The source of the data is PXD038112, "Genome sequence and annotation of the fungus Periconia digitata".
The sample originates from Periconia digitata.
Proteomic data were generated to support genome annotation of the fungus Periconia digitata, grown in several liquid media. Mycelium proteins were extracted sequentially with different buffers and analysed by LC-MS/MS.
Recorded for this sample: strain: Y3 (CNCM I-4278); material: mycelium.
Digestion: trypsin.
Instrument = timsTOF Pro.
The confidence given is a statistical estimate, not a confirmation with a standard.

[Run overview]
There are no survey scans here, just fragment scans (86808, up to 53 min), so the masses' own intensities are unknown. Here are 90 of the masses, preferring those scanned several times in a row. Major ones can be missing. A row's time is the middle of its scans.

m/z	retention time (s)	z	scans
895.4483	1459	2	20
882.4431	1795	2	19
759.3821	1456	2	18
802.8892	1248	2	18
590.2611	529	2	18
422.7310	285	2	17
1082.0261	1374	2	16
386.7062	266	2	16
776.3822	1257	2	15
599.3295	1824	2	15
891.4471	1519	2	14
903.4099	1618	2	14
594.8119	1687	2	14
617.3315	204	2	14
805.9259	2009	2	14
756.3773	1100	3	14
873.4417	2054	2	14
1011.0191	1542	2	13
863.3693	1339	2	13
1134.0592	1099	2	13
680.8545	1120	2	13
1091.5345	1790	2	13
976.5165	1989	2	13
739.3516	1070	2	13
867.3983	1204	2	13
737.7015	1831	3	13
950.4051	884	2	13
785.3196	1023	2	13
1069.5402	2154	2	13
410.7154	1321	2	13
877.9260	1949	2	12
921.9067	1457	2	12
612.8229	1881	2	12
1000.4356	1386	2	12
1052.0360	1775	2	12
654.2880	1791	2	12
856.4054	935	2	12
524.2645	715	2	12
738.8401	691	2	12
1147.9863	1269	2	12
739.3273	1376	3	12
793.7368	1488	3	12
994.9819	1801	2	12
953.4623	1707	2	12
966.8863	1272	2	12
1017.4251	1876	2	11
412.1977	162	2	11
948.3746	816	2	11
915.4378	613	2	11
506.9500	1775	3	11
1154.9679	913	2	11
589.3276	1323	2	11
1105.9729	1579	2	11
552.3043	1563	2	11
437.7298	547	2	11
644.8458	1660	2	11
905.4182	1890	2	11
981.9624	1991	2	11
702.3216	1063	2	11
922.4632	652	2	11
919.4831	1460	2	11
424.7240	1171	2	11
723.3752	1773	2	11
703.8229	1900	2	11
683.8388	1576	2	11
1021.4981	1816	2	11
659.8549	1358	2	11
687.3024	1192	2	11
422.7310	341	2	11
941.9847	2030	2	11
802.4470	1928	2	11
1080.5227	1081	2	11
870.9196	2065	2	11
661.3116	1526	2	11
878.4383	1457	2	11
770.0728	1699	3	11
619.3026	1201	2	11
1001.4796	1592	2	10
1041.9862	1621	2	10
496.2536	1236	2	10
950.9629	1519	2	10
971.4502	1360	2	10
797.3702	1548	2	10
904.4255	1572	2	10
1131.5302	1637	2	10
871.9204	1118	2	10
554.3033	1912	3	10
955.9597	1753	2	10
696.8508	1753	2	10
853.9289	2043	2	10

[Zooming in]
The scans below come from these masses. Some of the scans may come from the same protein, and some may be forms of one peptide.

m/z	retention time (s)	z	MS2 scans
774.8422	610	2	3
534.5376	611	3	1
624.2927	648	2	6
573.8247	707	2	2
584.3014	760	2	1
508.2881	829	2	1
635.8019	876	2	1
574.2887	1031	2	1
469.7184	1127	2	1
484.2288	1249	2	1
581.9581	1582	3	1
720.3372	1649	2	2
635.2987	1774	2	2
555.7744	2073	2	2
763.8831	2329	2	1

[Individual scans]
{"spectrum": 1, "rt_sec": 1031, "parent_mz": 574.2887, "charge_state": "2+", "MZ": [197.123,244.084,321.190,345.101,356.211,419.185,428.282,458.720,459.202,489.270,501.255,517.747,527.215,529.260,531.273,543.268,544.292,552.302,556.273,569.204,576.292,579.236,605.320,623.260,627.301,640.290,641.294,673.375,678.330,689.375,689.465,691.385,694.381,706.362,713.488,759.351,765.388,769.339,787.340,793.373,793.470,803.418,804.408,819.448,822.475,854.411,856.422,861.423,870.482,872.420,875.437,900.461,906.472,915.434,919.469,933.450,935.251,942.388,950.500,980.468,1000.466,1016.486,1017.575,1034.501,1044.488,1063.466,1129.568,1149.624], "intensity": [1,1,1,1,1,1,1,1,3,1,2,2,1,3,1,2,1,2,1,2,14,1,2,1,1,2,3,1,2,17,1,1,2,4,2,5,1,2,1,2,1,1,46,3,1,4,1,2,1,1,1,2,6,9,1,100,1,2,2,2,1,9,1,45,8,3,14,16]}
Peak annotations:
489.270 y4
576.292 y5
689.375 y6
804.408 y7
933.450 y8
1034.501 y9
517.747 y9^2
459.202 b4
872.420 b8
915.434 y8-H2O
458.720 y8-NH3^2
1016.486 y9-H2O
197.123 b2-H2O
641.294 b6-H2O
854.411 b8-H2O
ID: LTEDLSNVEK
Certainty: 99%
Source protein: Sorting nexin-4 (PDIGIT_LOCUS2229, A0A9W4U3E3)

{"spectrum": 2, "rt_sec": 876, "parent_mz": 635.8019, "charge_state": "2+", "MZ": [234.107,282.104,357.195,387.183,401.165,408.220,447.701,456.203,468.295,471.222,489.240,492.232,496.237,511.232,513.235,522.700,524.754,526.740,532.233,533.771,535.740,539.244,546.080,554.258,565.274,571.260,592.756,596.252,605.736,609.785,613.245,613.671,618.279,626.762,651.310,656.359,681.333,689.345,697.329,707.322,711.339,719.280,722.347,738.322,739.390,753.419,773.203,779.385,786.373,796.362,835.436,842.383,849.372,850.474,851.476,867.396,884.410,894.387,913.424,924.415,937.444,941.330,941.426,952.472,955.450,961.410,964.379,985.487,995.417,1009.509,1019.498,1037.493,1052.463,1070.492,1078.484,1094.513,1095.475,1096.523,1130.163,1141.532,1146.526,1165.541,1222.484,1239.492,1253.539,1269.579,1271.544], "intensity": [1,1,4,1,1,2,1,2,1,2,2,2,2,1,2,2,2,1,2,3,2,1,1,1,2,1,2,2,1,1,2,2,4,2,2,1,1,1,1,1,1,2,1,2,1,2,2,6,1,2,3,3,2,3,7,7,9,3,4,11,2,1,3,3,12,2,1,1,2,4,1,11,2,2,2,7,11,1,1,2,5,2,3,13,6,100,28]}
Peak annotations:
234.107 y3
884.410 y10
955.450 y11
387.183 b4
796.362 b8
867.396 b9
924.415 b10
1037.493 b11
1094.513 b12
1165.541 b13
651.310 y8-H2O
779.385 y9-H2O
937.444 y11-H2O
456.203 b5-H2O
849.372 b9-H2O
1019.498 b11-H2O
539.244 b12-NH3^2
ID: DSLASQHGAGIGAS
Certainty: 99%
Source protein: Sorting nexin-4 (PDIGIT_LOCUS2229, A0A9W4U3E3)

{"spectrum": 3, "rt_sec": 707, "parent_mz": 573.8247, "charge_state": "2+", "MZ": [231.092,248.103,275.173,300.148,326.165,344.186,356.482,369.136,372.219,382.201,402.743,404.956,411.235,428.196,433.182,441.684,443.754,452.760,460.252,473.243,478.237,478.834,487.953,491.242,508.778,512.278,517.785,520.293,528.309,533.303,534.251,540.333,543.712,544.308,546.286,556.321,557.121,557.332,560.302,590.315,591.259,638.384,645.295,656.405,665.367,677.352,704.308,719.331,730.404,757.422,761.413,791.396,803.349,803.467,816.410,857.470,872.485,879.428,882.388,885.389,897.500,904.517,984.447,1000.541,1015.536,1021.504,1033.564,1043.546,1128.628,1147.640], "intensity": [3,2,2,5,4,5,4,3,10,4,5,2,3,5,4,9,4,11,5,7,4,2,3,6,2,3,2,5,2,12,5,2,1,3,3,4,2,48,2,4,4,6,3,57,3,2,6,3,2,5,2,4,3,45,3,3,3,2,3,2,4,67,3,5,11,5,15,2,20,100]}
Peak annotations:
275.173 y2
372.219 y3
557.332 y5
656.405 y6
803.467 y7
904.517 y8
452.760 y8^2
1033.564 y9
344.186 b3
491.242 b4
590.315 b5
872.485 b8
1000.541 b9
443.754 y8-H2O^2
1015.536 y9-H2O
508.778 y9-NH3^2
326.165 b3-H2O
473.243 b4-H2O
757.422 b7-H2O
411.235 int GKPQ
ID: LETFVGKPQK
Certainty: 99%
Source protein: Sorting nexin-4 (PDIGIT_LOCUS2229, A0A9W4U3E3)

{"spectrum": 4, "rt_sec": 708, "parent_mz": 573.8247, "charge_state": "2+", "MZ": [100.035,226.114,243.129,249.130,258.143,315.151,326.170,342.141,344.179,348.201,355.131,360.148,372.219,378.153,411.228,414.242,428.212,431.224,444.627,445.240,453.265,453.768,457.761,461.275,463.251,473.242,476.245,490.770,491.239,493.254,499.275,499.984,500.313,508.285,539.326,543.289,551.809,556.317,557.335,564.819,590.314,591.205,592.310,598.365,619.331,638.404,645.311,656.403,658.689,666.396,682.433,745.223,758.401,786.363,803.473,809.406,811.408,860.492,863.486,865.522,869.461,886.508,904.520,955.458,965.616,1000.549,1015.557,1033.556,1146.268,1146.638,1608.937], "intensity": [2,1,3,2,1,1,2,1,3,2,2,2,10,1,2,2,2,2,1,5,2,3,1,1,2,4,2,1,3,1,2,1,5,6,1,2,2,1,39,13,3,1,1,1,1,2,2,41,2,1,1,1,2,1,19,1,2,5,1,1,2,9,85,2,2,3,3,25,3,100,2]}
The same precursor as scan 3 and at about the same time. Recurring here: that scan's b5, b9, y3, y5, y6, y7, y8 and y9.
Peak annotations:
372.219 y3
500.313 y4
557.335 y5
656.403 y6
803.473 y7
904.520 y8
1033.556 y9
243.129 b2
344.179 b3
491.239 b4
590.314 b5
1000.549 b9
258.143 y2-NH3
886.508 y8-H2O
1015.557 y9-H2O
508.285 y9-H2O^2
326.170 b3-H2O
473.242 b4-H2O
758.401 b7-NH3
463.251 a4
564.819 p-H2O^2
1146.638 p
ID: LETFVGKPQK
Certainty: 99%
Source protein: Sorting nexin-4 (PDIGIT_LOCUS2229, A0A9W4U3E3)

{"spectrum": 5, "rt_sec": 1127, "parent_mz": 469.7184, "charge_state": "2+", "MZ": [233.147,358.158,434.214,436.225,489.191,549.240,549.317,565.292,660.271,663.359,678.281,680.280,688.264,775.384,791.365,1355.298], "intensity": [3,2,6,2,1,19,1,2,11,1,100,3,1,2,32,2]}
Peak annotations:
434.214 y3
549.240 y4
678.281 y5
791.365 y6
660.271 y5-H2O
358.158 int LED
ID: FLEDMQR
Certainty: 99%
Source protein: Sorting nexin-4 (PDIGIT_LOCUS2229, A0A9W4U3E3)

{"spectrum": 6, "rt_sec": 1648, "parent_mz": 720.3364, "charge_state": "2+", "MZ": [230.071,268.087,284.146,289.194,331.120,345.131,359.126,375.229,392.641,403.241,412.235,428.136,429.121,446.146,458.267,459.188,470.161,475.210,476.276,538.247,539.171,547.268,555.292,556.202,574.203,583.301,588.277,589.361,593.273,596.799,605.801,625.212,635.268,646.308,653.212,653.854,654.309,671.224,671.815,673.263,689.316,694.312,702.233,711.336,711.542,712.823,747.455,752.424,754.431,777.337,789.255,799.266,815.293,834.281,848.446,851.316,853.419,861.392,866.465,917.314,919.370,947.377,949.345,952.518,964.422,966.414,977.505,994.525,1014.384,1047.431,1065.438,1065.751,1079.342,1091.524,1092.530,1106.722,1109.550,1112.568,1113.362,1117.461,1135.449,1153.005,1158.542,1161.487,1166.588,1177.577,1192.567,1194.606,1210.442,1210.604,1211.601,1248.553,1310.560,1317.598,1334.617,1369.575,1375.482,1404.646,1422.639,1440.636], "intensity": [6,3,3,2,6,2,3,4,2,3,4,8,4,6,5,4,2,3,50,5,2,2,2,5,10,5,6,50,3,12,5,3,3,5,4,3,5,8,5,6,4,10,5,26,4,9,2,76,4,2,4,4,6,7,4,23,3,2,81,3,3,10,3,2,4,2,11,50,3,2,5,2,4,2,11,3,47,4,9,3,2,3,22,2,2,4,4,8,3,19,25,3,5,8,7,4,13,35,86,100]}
Peak annotations:
375.229 y3
476.276 y4
589.361 y5
752.424 y6
866.465 y7
994.525 y8
1109.550 y9
1210.604 y10
605.801 y10^2
230.071 b2
331.120 b3
446.146 b4
574.203 b5
851.316 b7
1065.438 b9
458.267 y4-H2O
848.446 y7-H2O
977.505 y8-NH3
1091.524 y9-H2O
1092.530 y9-NH3
1192.567 y10-H2O
596.799 y10-H2O^2
654.309 y11-NH3^2
428.136 b4-H2O
429.121 b4-NH3
556.202 b5-H2O
671.224 b6-NH3
834.281 b7-NH3
947.377 b8-NH3
1047.431 b9-H2O
1135.449 b10-NH3
711.336 p-H2O^2
1211.601 y10 iso1
ID: DNTDQNYLTSLR
Certainty: 99%
Source protein: Sorting nexin-4 (PDIGIT_LOCUS2229, A0A9W4U3E3)

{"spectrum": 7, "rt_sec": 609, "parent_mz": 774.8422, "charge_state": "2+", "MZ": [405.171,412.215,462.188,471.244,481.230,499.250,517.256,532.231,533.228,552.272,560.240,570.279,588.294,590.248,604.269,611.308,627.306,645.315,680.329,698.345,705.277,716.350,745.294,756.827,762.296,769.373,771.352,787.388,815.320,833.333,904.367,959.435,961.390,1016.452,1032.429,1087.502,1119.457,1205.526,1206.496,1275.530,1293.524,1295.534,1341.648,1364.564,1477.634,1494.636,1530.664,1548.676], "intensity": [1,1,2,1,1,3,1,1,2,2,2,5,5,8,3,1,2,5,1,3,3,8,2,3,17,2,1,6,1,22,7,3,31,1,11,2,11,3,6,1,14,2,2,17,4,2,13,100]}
Peak annotations:
405.171 y3
462.188 y4
533.228 y5
590.248 y6
705.277 y7
762.296 y8
833.333 y9
904.367 y10
961.390 y11
1032.429 y12
1119.457 y13
560.240 y13^2
1206.496 y14
1293.524 y15
1364.564 y16
1477.634 y17
517.256 b6
588.294 b7
645.315 b8
716.350 b9
787.388 b10
959.435 b12
1016.452 b13
1087.502 b14
815.320 y9-H2O
1275.530 y15-H2O
412.215 b5-H2O
499.250 b6-H2O
570.279 b7-H2O
627.306 b8-H2O
698.345 b9-H2O
769.373 b10-H2O
1548.676 p
ID: ALASSSAGAAGDGAGDDR
Certainty: 99%
Source protein: Sorting nexin-4 (PDIGIT_LOCUS2229, A0A9W4U3E3)

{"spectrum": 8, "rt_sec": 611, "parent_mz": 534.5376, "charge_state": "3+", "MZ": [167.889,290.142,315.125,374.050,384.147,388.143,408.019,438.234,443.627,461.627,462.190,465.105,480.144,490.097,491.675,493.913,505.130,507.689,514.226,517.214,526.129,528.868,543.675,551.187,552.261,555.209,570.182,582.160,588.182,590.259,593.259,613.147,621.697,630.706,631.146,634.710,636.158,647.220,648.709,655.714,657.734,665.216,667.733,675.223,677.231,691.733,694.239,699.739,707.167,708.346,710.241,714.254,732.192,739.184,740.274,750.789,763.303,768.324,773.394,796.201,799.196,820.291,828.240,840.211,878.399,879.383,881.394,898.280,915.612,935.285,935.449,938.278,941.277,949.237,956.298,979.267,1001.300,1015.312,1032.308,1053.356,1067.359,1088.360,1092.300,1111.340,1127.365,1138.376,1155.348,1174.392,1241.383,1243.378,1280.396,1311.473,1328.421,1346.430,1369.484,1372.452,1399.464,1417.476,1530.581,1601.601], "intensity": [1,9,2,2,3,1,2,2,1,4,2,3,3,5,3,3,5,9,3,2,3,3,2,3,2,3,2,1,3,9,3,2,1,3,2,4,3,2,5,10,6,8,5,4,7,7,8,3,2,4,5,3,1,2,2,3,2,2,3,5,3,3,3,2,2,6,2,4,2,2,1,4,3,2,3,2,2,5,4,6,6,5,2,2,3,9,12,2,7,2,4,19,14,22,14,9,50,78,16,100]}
Peak annotations: no ion series assigned
ID: none found

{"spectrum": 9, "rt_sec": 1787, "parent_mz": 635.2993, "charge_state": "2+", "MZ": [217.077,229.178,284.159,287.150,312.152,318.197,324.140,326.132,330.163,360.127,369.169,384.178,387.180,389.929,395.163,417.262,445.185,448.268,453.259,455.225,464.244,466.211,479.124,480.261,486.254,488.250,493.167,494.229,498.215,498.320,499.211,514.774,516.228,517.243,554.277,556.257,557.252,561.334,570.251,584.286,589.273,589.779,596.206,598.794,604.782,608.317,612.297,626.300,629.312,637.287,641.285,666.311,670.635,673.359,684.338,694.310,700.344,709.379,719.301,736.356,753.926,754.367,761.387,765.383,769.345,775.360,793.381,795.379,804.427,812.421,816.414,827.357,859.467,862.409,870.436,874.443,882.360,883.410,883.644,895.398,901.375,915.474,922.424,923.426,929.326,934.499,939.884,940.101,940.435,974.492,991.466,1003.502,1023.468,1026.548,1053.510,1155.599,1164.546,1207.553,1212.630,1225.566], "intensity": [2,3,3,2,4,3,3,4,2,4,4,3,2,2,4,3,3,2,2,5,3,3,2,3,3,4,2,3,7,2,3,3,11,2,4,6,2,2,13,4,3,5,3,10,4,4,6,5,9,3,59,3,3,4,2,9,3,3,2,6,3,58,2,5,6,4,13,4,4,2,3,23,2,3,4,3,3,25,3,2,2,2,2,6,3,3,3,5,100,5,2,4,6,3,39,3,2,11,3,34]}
Peak annotations:
384.178 y3
455.225 y4
570.251 y5
641.285 y6
754.367 y7
883.410 y8
940.435 y9
1053.510 y10
217.077 b2
330.163 b3
387.180 b4
516.228 b5
629.312 b6
700.344 b7
1023.468 b10
736.356 y7-H2O
922.424 y9-H2O
312.152 b3-H2O
369.169 b4-H2O
498.215 b5-H2O
626.300 p-H2O^2
395.163 int ADAH
ID: DTLGELADAHVE
Certainty: 99%
Source protein: Sorting nexin-4 (PDIGIT_LOCUS2229, A0A9W4U3E3)

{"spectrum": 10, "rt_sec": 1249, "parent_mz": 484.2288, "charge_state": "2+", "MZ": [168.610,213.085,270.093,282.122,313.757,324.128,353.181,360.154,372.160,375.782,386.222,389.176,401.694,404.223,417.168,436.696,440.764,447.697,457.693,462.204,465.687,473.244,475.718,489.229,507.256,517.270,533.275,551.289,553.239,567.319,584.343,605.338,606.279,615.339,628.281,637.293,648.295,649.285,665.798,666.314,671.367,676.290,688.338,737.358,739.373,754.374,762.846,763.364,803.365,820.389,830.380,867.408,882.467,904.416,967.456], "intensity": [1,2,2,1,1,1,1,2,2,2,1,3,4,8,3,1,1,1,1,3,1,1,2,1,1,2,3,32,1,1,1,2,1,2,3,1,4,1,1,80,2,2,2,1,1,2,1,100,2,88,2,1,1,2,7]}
Peak annotations:
404.223 y3
551.289 y4
666.314 y5
763.364 y6
820.389 y7
533.275 y4-H2O
649.285 y5-NH3
803.365 y7-NH3
401.694 y7-H2O^2
475.718 p-NH3^2
967.456 p
213.085 int PD
360.154 int PDF
ID: FGPDFTQR
Certainty: 99%
Source protein: Sorting nexin-4 (PDIGIT_LOCUS2229, A0A9W4U3E3)

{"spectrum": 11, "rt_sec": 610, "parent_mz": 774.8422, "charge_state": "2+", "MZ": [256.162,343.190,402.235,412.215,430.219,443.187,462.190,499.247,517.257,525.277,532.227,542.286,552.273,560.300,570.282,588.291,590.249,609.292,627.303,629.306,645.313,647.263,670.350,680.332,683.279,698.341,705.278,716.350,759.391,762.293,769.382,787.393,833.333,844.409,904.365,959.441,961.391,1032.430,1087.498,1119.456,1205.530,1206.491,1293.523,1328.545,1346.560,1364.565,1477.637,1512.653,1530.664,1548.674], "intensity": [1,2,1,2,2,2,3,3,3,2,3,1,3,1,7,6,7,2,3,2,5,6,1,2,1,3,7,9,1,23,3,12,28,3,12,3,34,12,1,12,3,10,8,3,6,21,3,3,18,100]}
The same precursor as scan 7 and at about the same time. Recurring here: that scan's y10, y11, y12, y13, y14, y15, y16 and y17.
Peak annotations:
462.190 y4
590.249 y6
705.278 y7
762.293 y8
833.333 y9
904.365 y10
961.391 y11
1032.430 y12
1119.456 y13
1206.491 y14
1293.523 y15
647.263 y15^2
1364.565 y16
1477.637 y17
256.162 b3
343.190 b4
430.219 b5
517.257 b6
588.291 b7
645.313 b8
716.350 b9
787.393 b10
844.409 b11
959.441 b12
1087.498 b14
1346.560 y16-H2O
412.215 b5-H2O
499.247 b6-H2O
570.282 b7-H2O
627.303 b8-H2O
698.341 b9-H2O
769.382 b10-H2O
560.300 a7
759.391 a10
1548.674 p
ID: ALASSSAGAAGDGAGDDR
Certainty: 99%
Source protein: Sorting nexin-4 (PDIGIT_LOCUS2229, A0A9W4U3E3)

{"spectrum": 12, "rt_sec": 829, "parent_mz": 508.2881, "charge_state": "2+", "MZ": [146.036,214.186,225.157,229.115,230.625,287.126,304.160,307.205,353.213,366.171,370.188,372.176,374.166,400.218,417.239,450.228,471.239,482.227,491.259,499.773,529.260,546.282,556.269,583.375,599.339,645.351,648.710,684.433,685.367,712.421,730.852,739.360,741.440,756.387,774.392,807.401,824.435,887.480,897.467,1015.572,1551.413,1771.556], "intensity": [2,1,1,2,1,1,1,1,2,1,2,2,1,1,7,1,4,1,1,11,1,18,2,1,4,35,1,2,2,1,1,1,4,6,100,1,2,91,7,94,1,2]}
Peak annotations:
304.160 y2
417.239 y3
546.282 y4
645.351 y5
774.392 y6
887.480 y7
599.339 b5
712.421 b6
400.218 y3-NH3
529.260 y4-NH3
756.387 y6-H2O
225.157 b2-NH3
353.213 b3-H2O
824.435 b7-NH3
214.186 a2
499.773 p-NH3^2
1015.572 p
229.115 int EV
372.176 int EIE
471.239 int LEVE
ID: KLEVEIER
Certainty: 99%
Source protein: Sorting nexin-4 (PDIGIT_LOCUS2229, A0A9W4U3E3)

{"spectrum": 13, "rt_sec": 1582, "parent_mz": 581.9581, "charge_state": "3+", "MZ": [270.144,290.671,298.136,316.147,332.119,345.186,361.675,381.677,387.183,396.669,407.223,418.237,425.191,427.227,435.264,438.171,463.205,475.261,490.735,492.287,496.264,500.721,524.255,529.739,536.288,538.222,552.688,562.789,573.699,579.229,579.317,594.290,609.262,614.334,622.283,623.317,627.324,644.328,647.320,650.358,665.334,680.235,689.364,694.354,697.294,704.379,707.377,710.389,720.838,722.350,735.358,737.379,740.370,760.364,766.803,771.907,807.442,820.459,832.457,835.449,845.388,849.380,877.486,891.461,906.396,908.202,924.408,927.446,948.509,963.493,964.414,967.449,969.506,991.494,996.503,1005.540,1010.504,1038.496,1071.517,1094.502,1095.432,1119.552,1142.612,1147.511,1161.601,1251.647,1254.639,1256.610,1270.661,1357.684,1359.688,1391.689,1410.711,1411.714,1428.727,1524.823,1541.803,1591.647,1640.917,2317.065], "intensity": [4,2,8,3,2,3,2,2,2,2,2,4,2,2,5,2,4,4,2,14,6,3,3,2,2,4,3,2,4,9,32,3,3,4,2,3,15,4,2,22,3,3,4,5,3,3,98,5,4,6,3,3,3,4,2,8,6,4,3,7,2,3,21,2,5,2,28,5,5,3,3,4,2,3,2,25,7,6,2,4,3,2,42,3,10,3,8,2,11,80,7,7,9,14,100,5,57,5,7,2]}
Relative to scan 2, the neutral mass is about 473.26 Da heavier. Shared peaks include that scan's b4, b10 and b12. Shifted by that mass: that scan's y3 to 707.377 (y7 here), y10 to 1357.684 (y14 here), y11 to 1428.727 (y15 here).
Peak annotations:
435.264 y3
492.287 y4
579.317 y5
650.358 y6
707.377 y7
820.459 y8
877.486 y9
948.509 y10
1005.540 y11
1142.612 y12
1270.661 y13
1357.684 y14
1428.727 y15
1541.803 y16
316.147 b3
387.183 b4
924.408 b10
1094.502 b12
418.237 y3-NH3
475.261 y4-NH3
689.364 y7-H2O
345.186 y7-H2O^2
562.789 y12-H2O^2
627.324 y13-NH3^2
1410.711 y15-H2O
1411.714 y15-NH3
298.136 b3-H2O
849.380 b9-H2O
425.191 b9-H2O^2
906.396 b10-H2O
ID: DSLASQHGAGIGASGFLR
Certainty: 99%
Source protein: Sorting nexin-4 (PDIGIT_LOCUS2229, A0A9W4U3E3)

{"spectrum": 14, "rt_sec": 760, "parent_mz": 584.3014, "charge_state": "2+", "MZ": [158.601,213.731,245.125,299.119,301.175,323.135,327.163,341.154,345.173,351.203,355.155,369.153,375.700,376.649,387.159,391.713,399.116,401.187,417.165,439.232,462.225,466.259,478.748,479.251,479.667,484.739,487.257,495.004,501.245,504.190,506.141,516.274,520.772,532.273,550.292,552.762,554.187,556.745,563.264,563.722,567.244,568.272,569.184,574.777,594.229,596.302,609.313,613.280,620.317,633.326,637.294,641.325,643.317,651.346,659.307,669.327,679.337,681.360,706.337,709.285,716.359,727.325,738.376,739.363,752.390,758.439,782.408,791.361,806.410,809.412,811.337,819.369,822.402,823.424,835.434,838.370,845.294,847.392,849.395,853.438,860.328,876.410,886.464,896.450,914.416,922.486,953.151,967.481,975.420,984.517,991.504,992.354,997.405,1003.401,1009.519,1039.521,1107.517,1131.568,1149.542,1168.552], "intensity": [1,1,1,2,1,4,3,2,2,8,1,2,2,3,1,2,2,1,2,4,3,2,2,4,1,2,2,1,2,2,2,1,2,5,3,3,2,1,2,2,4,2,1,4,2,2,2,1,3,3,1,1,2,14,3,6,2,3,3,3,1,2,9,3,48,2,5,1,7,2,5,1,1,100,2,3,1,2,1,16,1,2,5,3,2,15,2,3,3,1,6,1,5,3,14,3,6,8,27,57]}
Peak annotations:
351.203 y3
479.251 y4
550.292 y5
651.346 y6
752.390 y7
823.424 y8
922.486 y9
1009.519 y10
345.173 b4
462.225 y4-NH3
633.326 y6-H2O
806.410 y8-NH3
991.504 y10-H2O
327.163 b4-H2O
ID: ASSVATTAQGFK
Certainty: 99%
Source protein: Sorting nexin-4 (PDIGIT_LOCUS2229, A0A9W4U3E3)

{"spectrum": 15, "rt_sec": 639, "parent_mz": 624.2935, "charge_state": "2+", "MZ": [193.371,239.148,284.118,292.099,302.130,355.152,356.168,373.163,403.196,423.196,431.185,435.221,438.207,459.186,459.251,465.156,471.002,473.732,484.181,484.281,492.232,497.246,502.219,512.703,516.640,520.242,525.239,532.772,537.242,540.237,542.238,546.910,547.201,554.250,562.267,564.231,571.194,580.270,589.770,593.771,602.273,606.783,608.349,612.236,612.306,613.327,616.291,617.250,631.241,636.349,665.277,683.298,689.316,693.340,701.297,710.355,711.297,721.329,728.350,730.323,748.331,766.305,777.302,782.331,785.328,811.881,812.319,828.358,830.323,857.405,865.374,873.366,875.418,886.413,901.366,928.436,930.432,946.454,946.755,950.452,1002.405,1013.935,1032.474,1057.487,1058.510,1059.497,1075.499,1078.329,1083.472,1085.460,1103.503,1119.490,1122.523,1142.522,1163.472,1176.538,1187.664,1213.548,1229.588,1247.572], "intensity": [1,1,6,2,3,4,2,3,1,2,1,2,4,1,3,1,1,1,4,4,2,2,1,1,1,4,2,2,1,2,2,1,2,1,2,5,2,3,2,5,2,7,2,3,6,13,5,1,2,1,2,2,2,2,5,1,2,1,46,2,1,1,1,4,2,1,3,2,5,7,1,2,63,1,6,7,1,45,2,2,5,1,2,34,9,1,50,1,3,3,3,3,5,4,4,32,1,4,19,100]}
Peak annotations:
484.281 y4
613.327 y5
728.350 y6
875.418 y7
438.207 y7^2
946.454 y8
473.732 y8^2
1075.499 y9
1176.538 y10
302.130 b3
373.163 b4
520.242 b5
901.366 b8
1002.405 b9
710.355 y6-H2O
356.168 y6-NH3^2
857.405 y7-H2O
928.436 y8-H2O
1057.487 y9-H2O
580.270 y10-NH3^2
284.118 b3-H2O
355.152 b4-H2O
502.219 b5-H2O
617.250 b6-H2O
1083.472 b10-H2O
542.238 b10-H2O^2
873.366 a8
1247.572 p
ID: ATEAFDEHTVK
Certainty: 99%
Source protein: Sorting nexin-4 (PDIGIT_LOCUS2229, A0A9W4U3E3)

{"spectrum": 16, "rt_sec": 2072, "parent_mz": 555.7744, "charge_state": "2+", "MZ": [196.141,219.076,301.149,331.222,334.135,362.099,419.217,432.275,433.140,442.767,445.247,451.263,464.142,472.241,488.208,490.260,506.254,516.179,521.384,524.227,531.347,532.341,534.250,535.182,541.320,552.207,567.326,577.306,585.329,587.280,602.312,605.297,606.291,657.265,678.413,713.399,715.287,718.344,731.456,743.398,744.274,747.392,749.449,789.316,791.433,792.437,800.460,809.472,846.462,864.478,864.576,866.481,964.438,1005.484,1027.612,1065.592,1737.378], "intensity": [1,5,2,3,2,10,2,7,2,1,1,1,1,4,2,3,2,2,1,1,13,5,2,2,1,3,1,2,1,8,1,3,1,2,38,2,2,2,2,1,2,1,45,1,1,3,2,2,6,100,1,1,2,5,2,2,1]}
Peak annotations:
432.275 y4
531.347 y5
678.413 y6
749.449 y7
864.478 y8
362.099 b3
433.140 b4
964.438 b9
846.462 y8-H2O
219.076 a2
334.135 int DAF
ID: DMDAFVTALK
Certainty: 99%
Source protein: Sorting nexin-4 (PDIGIT_LOCUS2229, A0A9W4U3E3)

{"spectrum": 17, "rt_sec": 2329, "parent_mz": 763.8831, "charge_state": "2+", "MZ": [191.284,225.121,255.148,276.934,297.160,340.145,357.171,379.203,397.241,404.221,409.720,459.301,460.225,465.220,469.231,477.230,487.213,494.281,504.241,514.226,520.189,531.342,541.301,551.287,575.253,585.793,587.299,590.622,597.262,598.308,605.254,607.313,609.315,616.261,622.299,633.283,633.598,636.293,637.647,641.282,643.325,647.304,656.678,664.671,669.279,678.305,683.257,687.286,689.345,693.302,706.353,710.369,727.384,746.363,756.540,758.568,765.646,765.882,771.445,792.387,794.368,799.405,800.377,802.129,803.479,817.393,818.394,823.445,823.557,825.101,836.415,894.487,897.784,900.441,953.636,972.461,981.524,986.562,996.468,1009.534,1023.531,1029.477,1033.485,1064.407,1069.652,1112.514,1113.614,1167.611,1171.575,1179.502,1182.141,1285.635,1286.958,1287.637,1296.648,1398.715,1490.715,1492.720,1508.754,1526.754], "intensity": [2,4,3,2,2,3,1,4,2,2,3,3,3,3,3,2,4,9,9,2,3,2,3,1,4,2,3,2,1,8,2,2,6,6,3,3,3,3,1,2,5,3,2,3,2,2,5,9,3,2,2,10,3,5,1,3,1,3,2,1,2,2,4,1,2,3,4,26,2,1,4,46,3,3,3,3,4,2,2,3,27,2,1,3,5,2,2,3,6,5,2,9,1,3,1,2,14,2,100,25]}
Peak annotations:
609.315 y5
710.369 y6
823.445 y7
894.487 y8
1023.531 y9
585.793 y10^2
1285.635 y11
643.325 y11^2
1398.715 y12
357.171 b3
504.241 b4
633.283 b5
817.393 b7
1033.485 b9
225.121 b2-NH3
340.145 b3-NH3
487.213 b4-NH3
616.261 b5-NH3
687.286 b6-NH3
799.405 b7-H2O
800.377 b7-NH3
900.441 b8-H2O
1179.502 b10-NH3
1526.754 p
ID: QLDFEALTDYLAK
Certainty: 99%
Source protein: Sorting nexin-4 (PDIGIT_LOCUS2229, A0A9W4U3E3)

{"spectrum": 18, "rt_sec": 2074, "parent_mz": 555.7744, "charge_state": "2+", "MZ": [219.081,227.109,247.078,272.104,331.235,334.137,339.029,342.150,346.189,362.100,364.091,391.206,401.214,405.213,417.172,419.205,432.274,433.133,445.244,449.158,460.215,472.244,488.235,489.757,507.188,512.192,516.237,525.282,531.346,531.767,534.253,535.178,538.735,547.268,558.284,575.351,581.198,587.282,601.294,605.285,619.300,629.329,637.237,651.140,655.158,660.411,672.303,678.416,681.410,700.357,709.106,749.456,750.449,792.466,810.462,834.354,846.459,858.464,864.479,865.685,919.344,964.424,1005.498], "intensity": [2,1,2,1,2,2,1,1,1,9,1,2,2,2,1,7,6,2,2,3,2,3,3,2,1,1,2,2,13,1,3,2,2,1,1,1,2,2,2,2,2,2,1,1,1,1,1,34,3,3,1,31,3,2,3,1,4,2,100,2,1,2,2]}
The same precursor as scan 16 and at about the same time. The peaks in common include that scan's b3, b4, y4, y5, y6, y7 and y8.
Peak annotations:
331.235 y3
432.274 y4
531.346 y5
678.416 y6
749.456 y7
864.479 y8
247.078 b2
362.100 b3
433.133 b4
660.411 y6-H2O
846.459 y8-H2O
489.757 y9-NH3^2
219.081 a2
547.268 p-NH3^2
334.137 int DAF
ID: DMDAFVTALK
Certainty: 99%
Source protein: Sorting nexin-4 (PDIGIT_LOCUS2229, A0A9W4U3E3)

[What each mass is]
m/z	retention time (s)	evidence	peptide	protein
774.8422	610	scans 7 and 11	ALASSSAGAAGDGAGDDR	Sorting nexin-4 (A0A9W4U3E3)
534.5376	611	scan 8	no label	-
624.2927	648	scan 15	ATEAFDEHTVK	Sorting nexin-4 (A0A9W4U3E3)
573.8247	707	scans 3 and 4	LETFVGKPQK	Sorting nexin-4 (A0A9W4U3E3)
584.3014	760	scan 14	ASSVATTAQGFK	Sorting nexin-4 (A0A9W4U3E3)
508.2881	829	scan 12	KLEVEIER	Sorting nexin-4 (A0A9W4U3E3)
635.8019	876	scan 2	DSLASQHGAGIGAS	Sorting nexin-4 (A0A9W4U3E3)
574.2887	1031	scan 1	LTEDLSNVEK	Sorting nexin-4 (A0A9W4U3E3)
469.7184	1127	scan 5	FLEDMQR	Sorting nexin-4 (A0A9W4U3E3)
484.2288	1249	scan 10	FGPDFTQR	Sorting nexin-4 (A0A9W4U3E3)
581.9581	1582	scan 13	DSLASQHGAGIGASGFLR	Sorting nexin-4 (A0A9W4U3E3)
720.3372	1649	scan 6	DNTDQNYLTSLR	Sorting nexin-4 (A0A9W4U3E3)
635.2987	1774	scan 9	DTLGELADAHVE	Sorting nexin-4 (A0A9W4U3E3)
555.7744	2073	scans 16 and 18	DMDAFVTALK	Sorting nexin-4 (A0A9W4U3E3)
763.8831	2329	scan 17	QLDFEALTDYLAK	Sorting nexin-4 (A0A9W4U3E3)

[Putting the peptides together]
- Scans 1, 2, 3, 4, 5, 6, 7, 9, 10, 11, 12, 13, 14, 15, 16, 17 and 18: 14 peptides of Sorting nexin-4 (PDIGIT_LOCUS2229, A0A9W4U3E3). These scans cover residues 10-19, 91-98, 187-196, 237-248, 252-273, 283-295, 301-318, 339-346, 357-367, 382-393, 405-411 and 419-436 of its 448 residues.